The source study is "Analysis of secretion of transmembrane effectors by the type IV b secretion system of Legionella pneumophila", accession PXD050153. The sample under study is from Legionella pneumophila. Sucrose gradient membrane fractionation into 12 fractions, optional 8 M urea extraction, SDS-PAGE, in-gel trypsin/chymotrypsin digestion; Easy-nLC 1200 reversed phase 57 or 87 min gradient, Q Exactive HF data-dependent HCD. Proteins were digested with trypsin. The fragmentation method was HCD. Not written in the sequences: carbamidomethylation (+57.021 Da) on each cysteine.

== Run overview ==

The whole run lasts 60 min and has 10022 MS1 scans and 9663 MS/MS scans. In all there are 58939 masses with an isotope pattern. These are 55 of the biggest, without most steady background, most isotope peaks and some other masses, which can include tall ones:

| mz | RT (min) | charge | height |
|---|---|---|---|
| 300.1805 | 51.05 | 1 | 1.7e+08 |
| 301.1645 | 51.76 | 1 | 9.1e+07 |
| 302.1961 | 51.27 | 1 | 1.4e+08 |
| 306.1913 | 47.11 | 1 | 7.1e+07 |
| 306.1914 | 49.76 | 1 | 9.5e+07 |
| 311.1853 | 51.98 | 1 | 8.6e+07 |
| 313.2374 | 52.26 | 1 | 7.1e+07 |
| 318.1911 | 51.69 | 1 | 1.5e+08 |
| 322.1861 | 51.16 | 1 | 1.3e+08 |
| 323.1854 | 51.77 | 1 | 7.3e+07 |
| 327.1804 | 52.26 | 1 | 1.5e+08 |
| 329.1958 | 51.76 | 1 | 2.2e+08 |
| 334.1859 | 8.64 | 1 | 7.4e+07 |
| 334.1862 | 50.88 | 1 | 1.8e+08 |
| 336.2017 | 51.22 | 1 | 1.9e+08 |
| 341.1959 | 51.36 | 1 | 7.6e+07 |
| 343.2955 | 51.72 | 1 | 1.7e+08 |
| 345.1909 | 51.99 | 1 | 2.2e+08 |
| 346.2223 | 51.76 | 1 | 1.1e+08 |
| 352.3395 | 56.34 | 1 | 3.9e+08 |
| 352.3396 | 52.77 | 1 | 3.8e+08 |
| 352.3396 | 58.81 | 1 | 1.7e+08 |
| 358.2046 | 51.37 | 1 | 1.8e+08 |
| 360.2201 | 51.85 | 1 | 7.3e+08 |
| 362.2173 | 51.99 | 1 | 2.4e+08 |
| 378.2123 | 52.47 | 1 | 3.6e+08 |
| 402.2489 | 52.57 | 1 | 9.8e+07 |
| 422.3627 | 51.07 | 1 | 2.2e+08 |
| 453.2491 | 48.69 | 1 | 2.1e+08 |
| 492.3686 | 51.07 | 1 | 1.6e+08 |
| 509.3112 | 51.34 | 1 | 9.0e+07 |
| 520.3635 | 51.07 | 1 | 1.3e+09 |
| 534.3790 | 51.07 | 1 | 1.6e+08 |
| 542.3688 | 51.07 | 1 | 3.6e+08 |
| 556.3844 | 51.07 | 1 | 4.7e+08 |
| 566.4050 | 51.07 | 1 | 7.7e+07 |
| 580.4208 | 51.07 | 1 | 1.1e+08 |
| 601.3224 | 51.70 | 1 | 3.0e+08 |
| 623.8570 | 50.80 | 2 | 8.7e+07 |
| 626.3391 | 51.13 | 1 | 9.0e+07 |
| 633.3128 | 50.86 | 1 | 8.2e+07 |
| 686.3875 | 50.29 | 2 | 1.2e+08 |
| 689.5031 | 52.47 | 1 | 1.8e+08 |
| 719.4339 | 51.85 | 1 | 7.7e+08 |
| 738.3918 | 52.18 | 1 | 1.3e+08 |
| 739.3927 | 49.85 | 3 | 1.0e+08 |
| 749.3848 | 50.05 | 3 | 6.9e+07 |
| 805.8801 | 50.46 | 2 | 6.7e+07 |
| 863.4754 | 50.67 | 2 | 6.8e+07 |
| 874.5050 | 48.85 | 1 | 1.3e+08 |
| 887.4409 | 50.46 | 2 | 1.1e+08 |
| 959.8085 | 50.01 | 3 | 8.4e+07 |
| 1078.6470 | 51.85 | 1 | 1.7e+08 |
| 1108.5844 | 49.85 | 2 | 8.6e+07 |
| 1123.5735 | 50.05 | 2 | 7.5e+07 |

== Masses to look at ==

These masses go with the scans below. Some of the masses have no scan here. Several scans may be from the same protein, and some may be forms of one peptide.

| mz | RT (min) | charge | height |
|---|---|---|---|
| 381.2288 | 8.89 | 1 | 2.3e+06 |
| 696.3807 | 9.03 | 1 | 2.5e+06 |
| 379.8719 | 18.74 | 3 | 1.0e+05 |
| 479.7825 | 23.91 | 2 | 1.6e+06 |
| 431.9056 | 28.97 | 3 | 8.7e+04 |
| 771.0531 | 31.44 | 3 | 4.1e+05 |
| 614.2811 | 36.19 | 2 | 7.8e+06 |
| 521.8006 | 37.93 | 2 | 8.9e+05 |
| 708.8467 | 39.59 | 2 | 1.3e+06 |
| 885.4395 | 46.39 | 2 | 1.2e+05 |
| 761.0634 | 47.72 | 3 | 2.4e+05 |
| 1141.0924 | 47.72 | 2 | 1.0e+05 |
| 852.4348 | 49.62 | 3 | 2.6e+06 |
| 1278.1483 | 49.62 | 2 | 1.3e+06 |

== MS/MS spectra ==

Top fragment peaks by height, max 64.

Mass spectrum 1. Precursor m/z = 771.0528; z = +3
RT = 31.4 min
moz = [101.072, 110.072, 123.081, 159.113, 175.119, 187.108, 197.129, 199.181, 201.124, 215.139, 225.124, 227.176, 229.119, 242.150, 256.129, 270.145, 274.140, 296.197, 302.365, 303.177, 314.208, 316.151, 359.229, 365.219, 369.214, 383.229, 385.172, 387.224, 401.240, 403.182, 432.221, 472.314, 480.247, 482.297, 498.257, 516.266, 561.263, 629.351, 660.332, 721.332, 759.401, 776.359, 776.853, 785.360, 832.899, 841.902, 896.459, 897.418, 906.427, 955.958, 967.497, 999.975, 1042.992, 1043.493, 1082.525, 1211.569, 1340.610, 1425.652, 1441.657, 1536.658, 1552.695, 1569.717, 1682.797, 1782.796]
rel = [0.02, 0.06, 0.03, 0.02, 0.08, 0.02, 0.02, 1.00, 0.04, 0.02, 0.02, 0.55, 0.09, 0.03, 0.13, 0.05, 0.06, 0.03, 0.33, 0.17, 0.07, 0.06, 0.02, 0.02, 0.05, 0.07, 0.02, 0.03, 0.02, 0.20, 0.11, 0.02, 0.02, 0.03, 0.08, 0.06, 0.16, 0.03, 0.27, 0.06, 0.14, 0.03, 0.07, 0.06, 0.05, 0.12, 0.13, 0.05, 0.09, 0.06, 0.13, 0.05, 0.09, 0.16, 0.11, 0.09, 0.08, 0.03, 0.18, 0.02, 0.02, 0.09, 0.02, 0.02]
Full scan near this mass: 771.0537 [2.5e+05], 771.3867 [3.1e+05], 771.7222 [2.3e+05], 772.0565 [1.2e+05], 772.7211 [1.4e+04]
Leading candidate: ILSSVEIQTEEDAHVVEEQR
Confidence: 99%
Alternative assignments: -
Source protein: Protein translocase subunit SecA (secA, Q5ZVH7)
Peak identities: 175.119 [y1] | 303.177 [y2] | 432.221 [y3] | 561.263 [y4] | 660.332 [y5] | 759.401 [y6] | 896.459 [y7] | 967.497 [y8] | 1082.525 [y9] | 1211.569 [y10] | 1340.610 [y11] | 1441.657 [y12] | 721.332 [y12²⁺] | 1569.717 [y13] | 785.360 [y13²⁺] | 1682.797 [y14] | 841.902 [y14²⁺] | 906.427 [y15²⁺] | 955.958 [y16²⁺] | 1042.992 [y18²⁺] | 227.176 [b2] | 314.208 [b3] | 401.240 [b4] | 629.351 [b6] | 1552.695 [y13-NH3] | 776.359 [y13-H2O²⁺] | 776.853 [y13-NH3²⁺] | 832.899 [y14-H2O²⁺] | 897.418 [y15-H2O²⁺] | 296.197 [b3-H2O] | 383.229 [b4-H2O] | 482.297 [b5-H2O] | 199.181 [a2] | 159.113 [internal SV-CO] | 187.108 [internal SV] | 201.124 [internal LS] | 229.119 [internal VE] | 242.150 [internal IQ] | 256.129 [internal SSV-H2O] | 274.140 [internal SSV] | 316.151 [internal SVE] | 387.224 [internal LSSV] | 403.182 [internal SSVE] | 101.072 [Imm-Q] | 110.072 [Imm-H] | 1043.493 [y18²⁺ isotope]

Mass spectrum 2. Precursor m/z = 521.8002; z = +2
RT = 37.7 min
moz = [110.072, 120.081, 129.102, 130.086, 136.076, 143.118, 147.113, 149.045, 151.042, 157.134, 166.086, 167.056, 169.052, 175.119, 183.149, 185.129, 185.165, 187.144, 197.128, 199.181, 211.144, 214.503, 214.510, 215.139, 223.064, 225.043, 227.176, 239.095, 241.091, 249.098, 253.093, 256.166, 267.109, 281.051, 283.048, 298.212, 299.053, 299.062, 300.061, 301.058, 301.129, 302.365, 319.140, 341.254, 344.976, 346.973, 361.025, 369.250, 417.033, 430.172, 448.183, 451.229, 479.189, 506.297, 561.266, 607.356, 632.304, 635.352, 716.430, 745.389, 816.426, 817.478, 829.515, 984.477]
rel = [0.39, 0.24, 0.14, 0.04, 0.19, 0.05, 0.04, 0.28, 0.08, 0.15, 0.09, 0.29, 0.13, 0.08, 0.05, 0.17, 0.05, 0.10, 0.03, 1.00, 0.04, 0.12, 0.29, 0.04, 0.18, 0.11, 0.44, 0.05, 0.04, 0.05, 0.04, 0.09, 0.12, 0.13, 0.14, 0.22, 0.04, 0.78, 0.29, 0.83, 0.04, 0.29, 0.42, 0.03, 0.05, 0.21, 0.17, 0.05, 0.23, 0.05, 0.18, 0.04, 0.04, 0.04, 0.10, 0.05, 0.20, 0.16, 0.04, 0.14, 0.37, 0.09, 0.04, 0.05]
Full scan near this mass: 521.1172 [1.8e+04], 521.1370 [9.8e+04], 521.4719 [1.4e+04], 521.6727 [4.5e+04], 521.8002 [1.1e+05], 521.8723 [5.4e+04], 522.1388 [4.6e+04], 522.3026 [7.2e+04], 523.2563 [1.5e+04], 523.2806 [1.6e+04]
Leading candidate: ILALAIEHY
Confidence: 99%
Alternative assignments: -
Source protein: Protein translocase subunit SecA (secA, Q5ZVH7)
Peak identities: 319.140 [y2] | 448.183 [y3] | 561.266 [y4] | 632.304 [y5] | 745.389 [y6] | 816.426 [y7] | 227.176 [b2] | 298.212 [b3] | 301.129 [y2-H2O] | 430.172 [y3-H2O] | 199.181 [a2] | 256.166 [internal ALA] | 369.250 [internal LALA] | 451.229 [internal AIEH] | 110.072 [Imm-H] | 136.076 [Imm-Y]

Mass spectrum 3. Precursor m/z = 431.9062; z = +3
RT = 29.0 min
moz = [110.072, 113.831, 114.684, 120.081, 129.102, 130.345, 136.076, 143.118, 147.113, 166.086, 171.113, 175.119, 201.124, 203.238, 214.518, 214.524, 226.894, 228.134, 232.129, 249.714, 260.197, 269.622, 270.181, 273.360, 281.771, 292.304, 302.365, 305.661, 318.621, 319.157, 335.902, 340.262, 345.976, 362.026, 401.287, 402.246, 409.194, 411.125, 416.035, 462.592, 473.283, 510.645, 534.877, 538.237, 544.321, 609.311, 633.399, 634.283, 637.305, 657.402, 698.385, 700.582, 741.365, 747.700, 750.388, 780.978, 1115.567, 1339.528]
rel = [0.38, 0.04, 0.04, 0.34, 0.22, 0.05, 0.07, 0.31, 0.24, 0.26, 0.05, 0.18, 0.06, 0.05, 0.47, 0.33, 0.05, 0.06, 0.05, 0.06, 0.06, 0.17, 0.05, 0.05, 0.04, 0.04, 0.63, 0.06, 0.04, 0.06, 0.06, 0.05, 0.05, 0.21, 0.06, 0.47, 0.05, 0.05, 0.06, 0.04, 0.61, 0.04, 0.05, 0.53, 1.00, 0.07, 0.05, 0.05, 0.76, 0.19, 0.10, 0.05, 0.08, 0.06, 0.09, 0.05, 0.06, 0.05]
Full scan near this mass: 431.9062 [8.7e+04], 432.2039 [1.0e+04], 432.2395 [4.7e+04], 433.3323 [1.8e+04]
Leading candidate: RHDEVIAAGGLR
Confidence: 99%
Alternative assignments: -
Source protein: Protein translocase subunit SecA (secA, Q5ZVH7)
Peak identities: 175.119 [y1] | 402.246 [y4] | 473.283 [y5] | 544.321 [y6] | 657.402 [y7] | 409.194 [b3] | 538.237 [b4] | 269.622 [b4²⁺] | 637.305 [b5] | 319.157 [b5²⁺] | 750.388 [b6] | 609.311 [a5] | 143.118 [internal GL-CO] | 171.113 [internal GL] | 228.134 [internal GGL] | 110.072 [Imm-H]

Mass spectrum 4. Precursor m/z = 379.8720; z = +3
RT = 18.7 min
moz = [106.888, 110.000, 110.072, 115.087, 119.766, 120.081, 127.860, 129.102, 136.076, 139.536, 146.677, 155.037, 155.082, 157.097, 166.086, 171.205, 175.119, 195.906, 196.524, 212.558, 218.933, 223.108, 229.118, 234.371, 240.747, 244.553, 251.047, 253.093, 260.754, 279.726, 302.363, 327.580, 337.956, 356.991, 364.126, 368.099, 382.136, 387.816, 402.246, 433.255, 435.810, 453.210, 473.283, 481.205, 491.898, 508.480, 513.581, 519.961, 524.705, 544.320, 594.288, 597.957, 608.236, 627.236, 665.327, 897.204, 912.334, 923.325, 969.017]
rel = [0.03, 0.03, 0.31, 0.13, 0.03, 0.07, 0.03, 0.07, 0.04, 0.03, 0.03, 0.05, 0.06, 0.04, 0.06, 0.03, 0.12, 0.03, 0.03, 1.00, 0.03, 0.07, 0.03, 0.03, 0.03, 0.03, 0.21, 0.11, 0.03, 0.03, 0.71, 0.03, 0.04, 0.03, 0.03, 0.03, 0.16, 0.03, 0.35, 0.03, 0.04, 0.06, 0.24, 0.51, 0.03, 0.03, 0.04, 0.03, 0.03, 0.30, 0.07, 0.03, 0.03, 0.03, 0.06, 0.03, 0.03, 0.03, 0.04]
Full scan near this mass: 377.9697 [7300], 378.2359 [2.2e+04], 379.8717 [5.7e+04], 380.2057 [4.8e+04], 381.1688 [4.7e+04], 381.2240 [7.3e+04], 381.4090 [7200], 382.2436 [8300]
Relative to scan 3, the neutral mass is about 156.10 Da lighter. Shared peaks include that scan's y1, y4, y5 and y6. Shifted by that mass: that scan's b3 to 253.093 (b2 here), b4 to 382.136 (b3 here), b5 to 481.205 (b4 here), b6 to 594.288 (b5 here).
Leading candidate: HDEVIAAGGLR
Confidence: 99%
Alternative assignments: -
Source protein: Protein translocase subunit SecA (secA, Q5ZVH7)
Peak identities: 175.119 [y1] | 402.246 [y4] | 473.283 [y5] | 544.320 [y6] | 253.093 [b2] | 382.136 [b3] | 481.205 [b4] | 594.288 [b5] | 665.327 [b6] | 364.126 [b3-H2O] | 453.210 [a4] | 110.072 [Imm-H]

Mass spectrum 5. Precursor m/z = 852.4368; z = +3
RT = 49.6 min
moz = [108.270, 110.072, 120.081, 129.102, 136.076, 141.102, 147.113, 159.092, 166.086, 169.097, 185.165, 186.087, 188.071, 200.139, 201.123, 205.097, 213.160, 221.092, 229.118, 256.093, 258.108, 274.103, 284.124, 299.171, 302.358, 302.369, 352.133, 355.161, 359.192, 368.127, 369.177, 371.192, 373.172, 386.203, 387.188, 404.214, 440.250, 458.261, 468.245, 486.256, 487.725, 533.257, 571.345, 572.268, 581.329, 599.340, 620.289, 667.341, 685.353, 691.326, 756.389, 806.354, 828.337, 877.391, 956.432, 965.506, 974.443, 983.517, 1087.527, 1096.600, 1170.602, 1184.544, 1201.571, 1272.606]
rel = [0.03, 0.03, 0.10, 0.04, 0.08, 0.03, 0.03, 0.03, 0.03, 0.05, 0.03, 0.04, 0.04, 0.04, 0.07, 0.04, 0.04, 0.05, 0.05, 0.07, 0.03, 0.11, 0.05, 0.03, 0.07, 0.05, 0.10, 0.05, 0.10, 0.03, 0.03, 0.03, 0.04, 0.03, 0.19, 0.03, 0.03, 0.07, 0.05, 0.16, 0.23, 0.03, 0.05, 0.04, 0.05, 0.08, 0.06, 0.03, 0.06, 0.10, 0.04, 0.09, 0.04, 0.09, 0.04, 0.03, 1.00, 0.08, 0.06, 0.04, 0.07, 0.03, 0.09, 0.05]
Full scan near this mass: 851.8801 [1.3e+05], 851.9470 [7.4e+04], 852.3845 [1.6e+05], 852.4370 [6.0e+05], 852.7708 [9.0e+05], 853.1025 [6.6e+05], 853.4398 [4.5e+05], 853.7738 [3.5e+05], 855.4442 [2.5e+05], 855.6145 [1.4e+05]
Leading candidate: GTDIVLGGSLAADLANLPADASEQEK
Confidence: 99%
Alternative assignments: -
Source protein: Protein translocase subunit SecA (secA, Q5ZVH7)
Peak identities: 147.113 [y1] | 404.214 [y3] | 533.257 [y4] | 620.289 [y5] | 691.326 [y6] | 806.354 [y7] | 877.391 [y8] | 974.443 [y9] | 487.725 [y9²⁺] | 1087.527 [y10] | 1201.571 [y11] | 1272.606 [y12] | 274.103 [b3] | 387.188 [b4] | 486.256 [b5] | 599.340 [b6] | 1170.602 [b13] | 129.102 [y1-H2O] | 386.203 [y3-H2O] | 956.432 [y9-H2O] | 1184.544 [y11-NH3] | 256.093 [b3-H2O] | 369.177 [b4-H2O] | 468.245 [b5-H2O] | 581.329 [b6-H2O] | 359.192 [a4] | 458.261 [a5] | 571.345 [a6] | 141.102 [internal PA-CO] | 169.097 [internal PA] | 185.165 [internal IV-CO] | 186.087 [internal AN] | 201.123 [internal SL] | 213.160 [internal IV] | 229.118 [internal DI] | 258.108 [internal EQ] | 284.124 [internal PAD] | 299.171 [internal LAN] | 355.161 [internal PADA] | 371.192 [internal LAAD]

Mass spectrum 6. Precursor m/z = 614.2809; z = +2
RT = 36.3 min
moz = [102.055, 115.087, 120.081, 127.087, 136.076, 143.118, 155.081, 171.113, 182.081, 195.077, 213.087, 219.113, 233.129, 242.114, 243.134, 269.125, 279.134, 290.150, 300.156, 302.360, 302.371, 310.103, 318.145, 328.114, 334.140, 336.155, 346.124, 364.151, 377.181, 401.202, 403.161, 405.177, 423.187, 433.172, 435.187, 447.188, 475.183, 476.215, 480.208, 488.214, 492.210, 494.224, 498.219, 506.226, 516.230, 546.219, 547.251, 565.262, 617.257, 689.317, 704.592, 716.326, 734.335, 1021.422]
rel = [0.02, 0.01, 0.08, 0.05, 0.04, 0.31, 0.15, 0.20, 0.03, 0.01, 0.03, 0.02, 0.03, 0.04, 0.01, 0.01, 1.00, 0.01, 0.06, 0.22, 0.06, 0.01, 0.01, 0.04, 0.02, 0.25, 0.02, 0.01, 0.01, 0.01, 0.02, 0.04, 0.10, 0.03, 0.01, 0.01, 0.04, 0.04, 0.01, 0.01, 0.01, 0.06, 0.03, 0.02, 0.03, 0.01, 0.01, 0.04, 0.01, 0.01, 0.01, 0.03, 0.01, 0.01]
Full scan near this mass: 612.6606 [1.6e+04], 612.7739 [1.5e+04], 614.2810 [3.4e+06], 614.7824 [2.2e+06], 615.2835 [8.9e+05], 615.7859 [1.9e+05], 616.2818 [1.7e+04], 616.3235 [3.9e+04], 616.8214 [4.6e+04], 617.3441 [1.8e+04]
Leading candidate: no reliable match

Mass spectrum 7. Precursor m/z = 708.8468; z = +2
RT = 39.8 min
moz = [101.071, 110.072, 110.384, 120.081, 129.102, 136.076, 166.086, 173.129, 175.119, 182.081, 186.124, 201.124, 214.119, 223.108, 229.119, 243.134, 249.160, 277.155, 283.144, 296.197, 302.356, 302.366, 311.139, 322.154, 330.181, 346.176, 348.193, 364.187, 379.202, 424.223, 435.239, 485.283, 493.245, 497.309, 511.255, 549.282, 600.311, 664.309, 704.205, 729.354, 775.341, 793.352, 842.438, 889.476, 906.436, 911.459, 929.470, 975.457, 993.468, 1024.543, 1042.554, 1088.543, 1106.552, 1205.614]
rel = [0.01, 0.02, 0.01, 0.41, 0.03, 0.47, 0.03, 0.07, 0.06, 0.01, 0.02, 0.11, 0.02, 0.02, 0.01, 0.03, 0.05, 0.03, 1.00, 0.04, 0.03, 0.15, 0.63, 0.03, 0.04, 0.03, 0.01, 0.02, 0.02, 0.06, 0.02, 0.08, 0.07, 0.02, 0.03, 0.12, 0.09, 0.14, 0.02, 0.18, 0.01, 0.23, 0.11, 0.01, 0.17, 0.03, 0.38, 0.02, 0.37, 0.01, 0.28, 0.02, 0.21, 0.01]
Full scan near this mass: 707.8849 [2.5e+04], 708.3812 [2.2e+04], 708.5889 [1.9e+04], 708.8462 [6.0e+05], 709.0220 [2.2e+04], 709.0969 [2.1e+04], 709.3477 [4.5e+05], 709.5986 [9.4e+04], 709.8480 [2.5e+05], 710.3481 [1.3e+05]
Leading candidate: FYLSLEDNLM[Oxidation]R
Confidence: 99%
Alternative assignments: -
Source protein: Protein translocase subunit SecA (secA, Q5ZVH7)
Peak identities: 175.119 [y1] | 322.154 [y2] | 435.239 [y3] | 549.282 [y4] | 664.309 [y5] | 793.352 [y6] | 906.436 [y7] | 993.468 [y8] | 1106.552 [y9] | 311.139 [b2] | 424.223 [b3] | 511.255 [b4] | 485.283 [y4-CH4SO] | 600.311 [y5-CH4SO] | 729.354 [y6-CH4SO] | 775.341 [y6-H2O] | 842.438 [y7-CH4SO] | 929.470 [y8-CH4SO] | 975.457 [y8-H2O] | 1042.554 [y9-CH4SO] | 1088.543 [y9-H2O] | 1205.614 [y10-CH4SO] | 493.245 [b4-H2O] | 283.144 [a2] | 173.129 [internal LS-CO] | 201.124 [internal LS] | 243.134 [internal LE] | 249.160 [internal YL-CO] | 277.155 [internal YL] | 346.176 [internal YLS-H2O] | 364.187 [internal YLS] | 120.081 [Imm-F] | 136.076 [Imm-Y]

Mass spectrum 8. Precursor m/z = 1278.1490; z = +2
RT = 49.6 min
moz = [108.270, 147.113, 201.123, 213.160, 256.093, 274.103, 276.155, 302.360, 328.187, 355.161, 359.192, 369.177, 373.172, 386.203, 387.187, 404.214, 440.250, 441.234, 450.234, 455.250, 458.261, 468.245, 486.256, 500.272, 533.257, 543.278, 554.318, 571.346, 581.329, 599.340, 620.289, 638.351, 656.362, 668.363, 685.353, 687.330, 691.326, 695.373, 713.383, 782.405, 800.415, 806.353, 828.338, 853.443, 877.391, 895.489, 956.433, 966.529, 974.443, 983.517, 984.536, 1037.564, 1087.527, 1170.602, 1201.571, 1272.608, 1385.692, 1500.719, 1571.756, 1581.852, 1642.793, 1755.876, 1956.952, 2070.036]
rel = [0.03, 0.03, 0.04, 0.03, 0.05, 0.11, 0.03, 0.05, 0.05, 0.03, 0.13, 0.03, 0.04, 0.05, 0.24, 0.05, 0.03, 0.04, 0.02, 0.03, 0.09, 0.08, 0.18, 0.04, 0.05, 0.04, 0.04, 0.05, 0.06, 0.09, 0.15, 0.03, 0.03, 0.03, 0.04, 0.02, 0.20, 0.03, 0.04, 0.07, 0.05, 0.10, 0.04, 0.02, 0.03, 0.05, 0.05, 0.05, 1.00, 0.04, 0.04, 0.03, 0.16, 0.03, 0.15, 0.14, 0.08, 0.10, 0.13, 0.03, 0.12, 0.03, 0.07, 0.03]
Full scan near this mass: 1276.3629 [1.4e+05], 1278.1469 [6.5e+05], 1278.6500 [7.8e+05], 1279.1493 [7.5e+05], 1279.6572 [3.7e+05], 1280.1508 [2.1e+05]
Same neutral mass as scan 5, at another charge and at about the same time. Recurring here: scan 5's y5, y6, y7, y8, y9, y10, y11 and y12.
Leading candidate: GTDIVLGGSLAADLANLPADASEQEK
Confidence: 99%
Alternative assignments: -
Source protein: Protein translocase subunit SecA (secA, Q5ZVH7)
Peak identities: 147.113 [y1] | 276.155 [y2] | 404.214 [y3] | 533.257 [y4] | 620.289 [y5] | 691.326 [y6] | 806.353 [y7] | 877.391 [y8] | 974.443 [y9] | 1087.527 [y10] | 1201.571 [y11] | 1272.608 [y12] | 1385.692 [y13] | 1500.719 [y14] | 1571.756 [y15] | 1642.793 [y16] | 1755.876 [y17] | 1956.952 [y20] | 2070.036 [y21] | 274.103 [b3] | 387.187 [b4] | 486.256 [b5] | 599.340 [b6] | 656.362 [b7] | 713.383 [b8] | 800.415 [b9] | 984.536 [b11] | 1170.602 [b13] | 1581.852 [b17] | 386.203 [y3-H2O] | 956.433 [y9-H2O] | 256.093 [b3-H2O] | 369.177 [b4-H2O] | 468.245 [b5-H2O] | 581.329 [b6-H2O] | 638.351 [b7-H2O] | 695.373 [b8-H2O] | 782.405 [b9-H2O] | 895.489 [b10-H2O] | 966.529 [b11-H2O] | 1037.564 [b12-H2O] | 359.192 [a4] | 458.261 [a5] | 571.346 [a6] | 201.123 [internal SL] | 213.160 [internal IV] | 328.187 [internal DIV] | 355.161 [internal PADA]

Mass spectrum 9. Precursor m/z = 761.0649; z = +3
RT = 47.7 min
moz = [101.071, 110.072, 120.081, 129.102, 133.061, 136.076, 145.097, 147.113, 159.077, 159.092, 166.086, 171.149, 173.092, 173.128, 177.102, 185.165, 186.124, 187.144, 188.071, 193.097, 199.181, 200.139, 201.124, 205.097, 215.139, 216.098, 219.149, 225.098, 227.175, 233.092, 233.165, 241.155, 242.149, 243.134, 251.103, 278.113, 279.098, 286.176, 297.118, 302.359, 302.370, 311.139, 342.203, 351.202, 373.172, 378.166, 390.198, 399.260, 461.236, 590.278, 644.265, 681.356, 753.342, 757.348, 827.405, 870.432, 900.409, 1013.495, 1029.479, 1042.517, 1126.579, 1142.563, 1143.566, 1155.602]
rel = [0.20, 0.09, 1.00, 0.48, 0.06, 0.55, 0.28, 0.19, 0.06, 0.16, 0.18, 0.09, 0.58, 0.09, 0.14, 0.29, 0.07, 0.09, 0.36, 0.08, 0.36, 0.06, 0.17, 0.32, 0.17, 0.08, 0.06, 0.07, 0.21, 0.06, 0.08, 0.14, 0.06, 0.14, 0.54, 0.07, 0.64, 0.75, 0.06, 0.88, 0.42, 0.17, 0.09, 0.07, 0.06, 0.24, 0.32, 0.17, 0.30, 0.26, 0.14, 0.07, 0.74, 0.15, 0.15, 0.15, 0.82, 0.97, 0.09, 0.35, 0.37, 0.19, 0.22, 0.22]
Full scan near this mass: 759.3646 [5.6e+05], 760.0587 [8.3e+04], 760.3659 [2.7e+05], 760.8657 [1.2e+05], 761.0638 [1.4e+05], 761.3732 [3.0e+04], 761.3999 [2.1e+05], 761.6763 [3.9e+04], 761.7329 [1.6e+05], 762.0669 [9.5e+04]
Leading candidate: TALIDGQTNQLILFYEANEK
Confidence: 99%
Alternative assignments: -
Source protein: Uncharacterized protein (JBJ86_07855, A0AAN5PHF9)
Peak identities: 147.113 [y1] | 390.198 [y3] | 461.236 [y4] | 590.278 [y5] | 753.342 [y6] | 900.409 [y7] | 1013.495 [y8] | 1126.579 [y9] | 173.092 [b2] | 286.176 [b3] | 399.260 [b4] | 1042.517 [b10] | 1155.602 [b11] | 129.102 [y1-H2O] | 373.172 [y3-NH3] | 681.356 [b7-H2O] | 145.097 [a2] | 199.181 [internal LI-CO] | 216.098 [internal TN] | 227.175 [internal LI] | 242.149 [internal QL] | 311.139 [internal FY] | 342.203 [internal LID] | 101.071 [Imm-Q] | 120.081 [Imm-F] | 136.076 [Imm-Y]

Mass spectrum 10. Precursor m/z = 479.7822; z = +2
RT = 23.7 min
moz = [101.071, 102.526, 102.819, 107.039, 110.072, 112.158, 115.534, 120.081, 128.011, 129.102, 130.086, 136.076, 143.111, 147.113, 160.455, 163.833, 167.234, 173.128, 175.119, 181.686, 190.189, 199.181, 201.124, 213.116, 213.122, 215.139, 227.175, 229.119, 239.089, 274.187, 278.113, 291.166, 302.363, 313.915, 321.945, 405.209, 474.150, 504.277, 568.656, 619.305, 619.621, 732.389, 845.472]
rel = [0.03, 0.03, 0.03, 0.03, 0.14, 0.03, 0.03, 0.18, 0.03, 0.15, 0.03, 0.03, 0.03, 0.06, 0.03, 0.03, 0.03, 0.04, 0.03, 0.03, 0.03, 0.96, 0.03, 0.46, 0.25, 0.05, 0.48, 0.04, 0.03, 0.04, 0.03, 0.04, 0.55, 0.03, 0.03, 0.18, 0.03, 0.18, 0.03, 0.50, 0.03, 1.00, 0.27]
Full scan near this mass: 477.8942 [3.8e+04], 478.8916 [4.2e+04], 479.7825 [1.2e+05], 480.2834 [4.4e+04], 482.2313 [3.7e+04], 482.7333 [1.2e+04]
Leading candidate: IILDISER
Confidence: 90%
Alternative assignments: -
Source protein: EAL domain-containing protein (O6C86_00535, A0AAP3HBG2)
Peak identities: 175.119 [y1] | 504.277 [y4] | 619.305 [y5] | 732.389 [y6] | 845.472 [y7] | 227.175 [b2] | 199.181 [a2] | 173.128 [internal IS-CO] | 201.124 [internal IS] | 229.119 [internal LD]

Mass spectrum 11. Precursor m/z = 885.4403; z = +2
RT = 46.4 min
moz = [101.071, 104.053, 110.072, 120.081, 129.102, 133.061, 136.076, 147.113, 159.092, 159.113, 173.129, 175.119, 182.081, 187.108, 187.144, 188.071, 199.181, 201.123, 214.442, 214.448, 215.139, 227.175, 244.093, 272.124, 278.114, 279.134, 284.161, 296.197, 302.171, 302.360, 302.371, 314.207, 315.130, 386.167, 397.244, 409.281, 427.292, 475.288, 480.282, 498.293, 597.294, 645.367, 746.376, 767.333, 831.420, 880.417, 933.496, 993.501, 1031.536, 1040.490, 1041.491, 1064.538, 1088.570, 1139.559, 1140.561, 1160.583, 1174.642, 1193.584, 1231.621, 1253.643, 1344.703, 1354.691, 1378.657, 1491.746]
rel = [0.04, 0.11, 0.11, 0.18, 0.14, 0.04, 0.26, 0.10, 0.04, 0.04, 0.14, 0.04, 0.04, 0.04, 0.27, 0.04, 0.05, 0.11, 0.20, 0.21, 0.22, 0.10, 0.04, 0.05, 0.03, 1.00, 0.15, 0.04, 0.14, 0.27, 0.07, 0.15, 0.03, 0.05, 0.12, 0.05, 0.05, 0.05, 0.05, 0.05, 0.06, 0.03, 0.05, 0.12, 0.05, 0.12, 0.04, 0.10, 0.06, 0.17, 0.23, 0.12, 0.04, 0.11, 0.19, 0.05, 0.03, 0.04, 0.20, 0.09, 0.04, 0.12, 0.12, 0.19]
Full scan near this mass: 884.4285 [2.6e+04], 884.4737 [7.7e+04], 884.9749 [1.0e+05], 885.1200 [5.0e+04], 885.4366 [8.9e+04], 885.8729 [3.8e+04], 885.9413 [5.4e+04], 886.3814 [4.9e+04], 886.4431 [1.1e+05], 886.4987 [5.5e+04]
Leading candidate: MPGHMNVLLAEANIPY
Confidence: 99%
Alternative assignments: -
Source protein: NAD(P) transhydrogenase subunit beta (pntB, Q5ZX58)
Peak identities: 182.081 [y1] | 279.134 [y2] | 767.333 [b7] | 880.417 [b8] | 993.501 [b9] | 1064.538 [b10] | 1193.584 [b11] | 597.294 [b11²⁺] | 1378.657 [b13] | 1491.746 [b14] | 746.376 [b14²⁺] | 272.124 [internal AEA] | 315.130 [internal EAN] | 386.167 [internal AEAN] | 104.053 [Imm-M] | 110.072 [Imm-H] | 136.076 [Imm-Y]

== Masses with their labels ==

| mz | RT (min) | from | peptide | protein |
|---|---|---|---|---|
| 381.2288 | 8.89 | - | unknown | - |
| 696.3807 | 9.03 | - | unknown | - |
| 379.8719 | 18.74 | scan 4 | HDEVIAAGGLR | secA |
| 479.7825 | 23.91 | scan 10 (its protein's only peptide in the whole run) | IILDISER | EAL domain-containing protein (A0AAP3HBG2) (rests on one peptide) |
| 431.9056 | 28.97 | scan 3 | RHDEVIAAGGLR | secA |
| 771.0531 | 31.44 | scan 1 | ILSSVEIQTEEDAHVVEEQR | secA |
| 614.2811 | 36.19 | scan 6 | unknown | - |
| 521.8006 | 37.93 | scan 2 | ILALAIEHY | secA |
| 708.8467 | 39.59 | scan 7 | FYLSLEDNLM[Oxidation]R | secA |
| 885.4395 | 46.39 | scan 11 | MPGHMNVLLAEANIPY | pntB |
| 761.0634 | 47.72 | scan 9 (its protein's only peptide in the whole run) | TALIDGQTNQLILFYEANEK | Uncharacterized protein (A0AAN5PHF9) (rests on one peptide) |
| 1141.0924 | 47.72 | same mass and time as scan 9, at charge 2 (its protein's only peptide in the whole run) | TALIDGQTNQLILFYEANEK | Uncharacterized protein (A0AAN5PHF9) (rests on one peptide) |
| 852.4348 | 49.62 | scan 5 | GTDIVLGGSLAADLANLPADASEQEK | secA |
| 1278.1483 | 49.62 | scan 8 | GTDIVLGGSLAADLANLPADASEQEK | secA |

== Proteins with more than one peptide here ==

- Scans 1, 2, 3, 4, 5, 7 and 8: 6 peptides of Protein translocase subunit SecA (secA, Q5ZVH7). These scans cover residues 505-530, 540-551, 582-592, 735-743 and 821-840 of its 896 residues.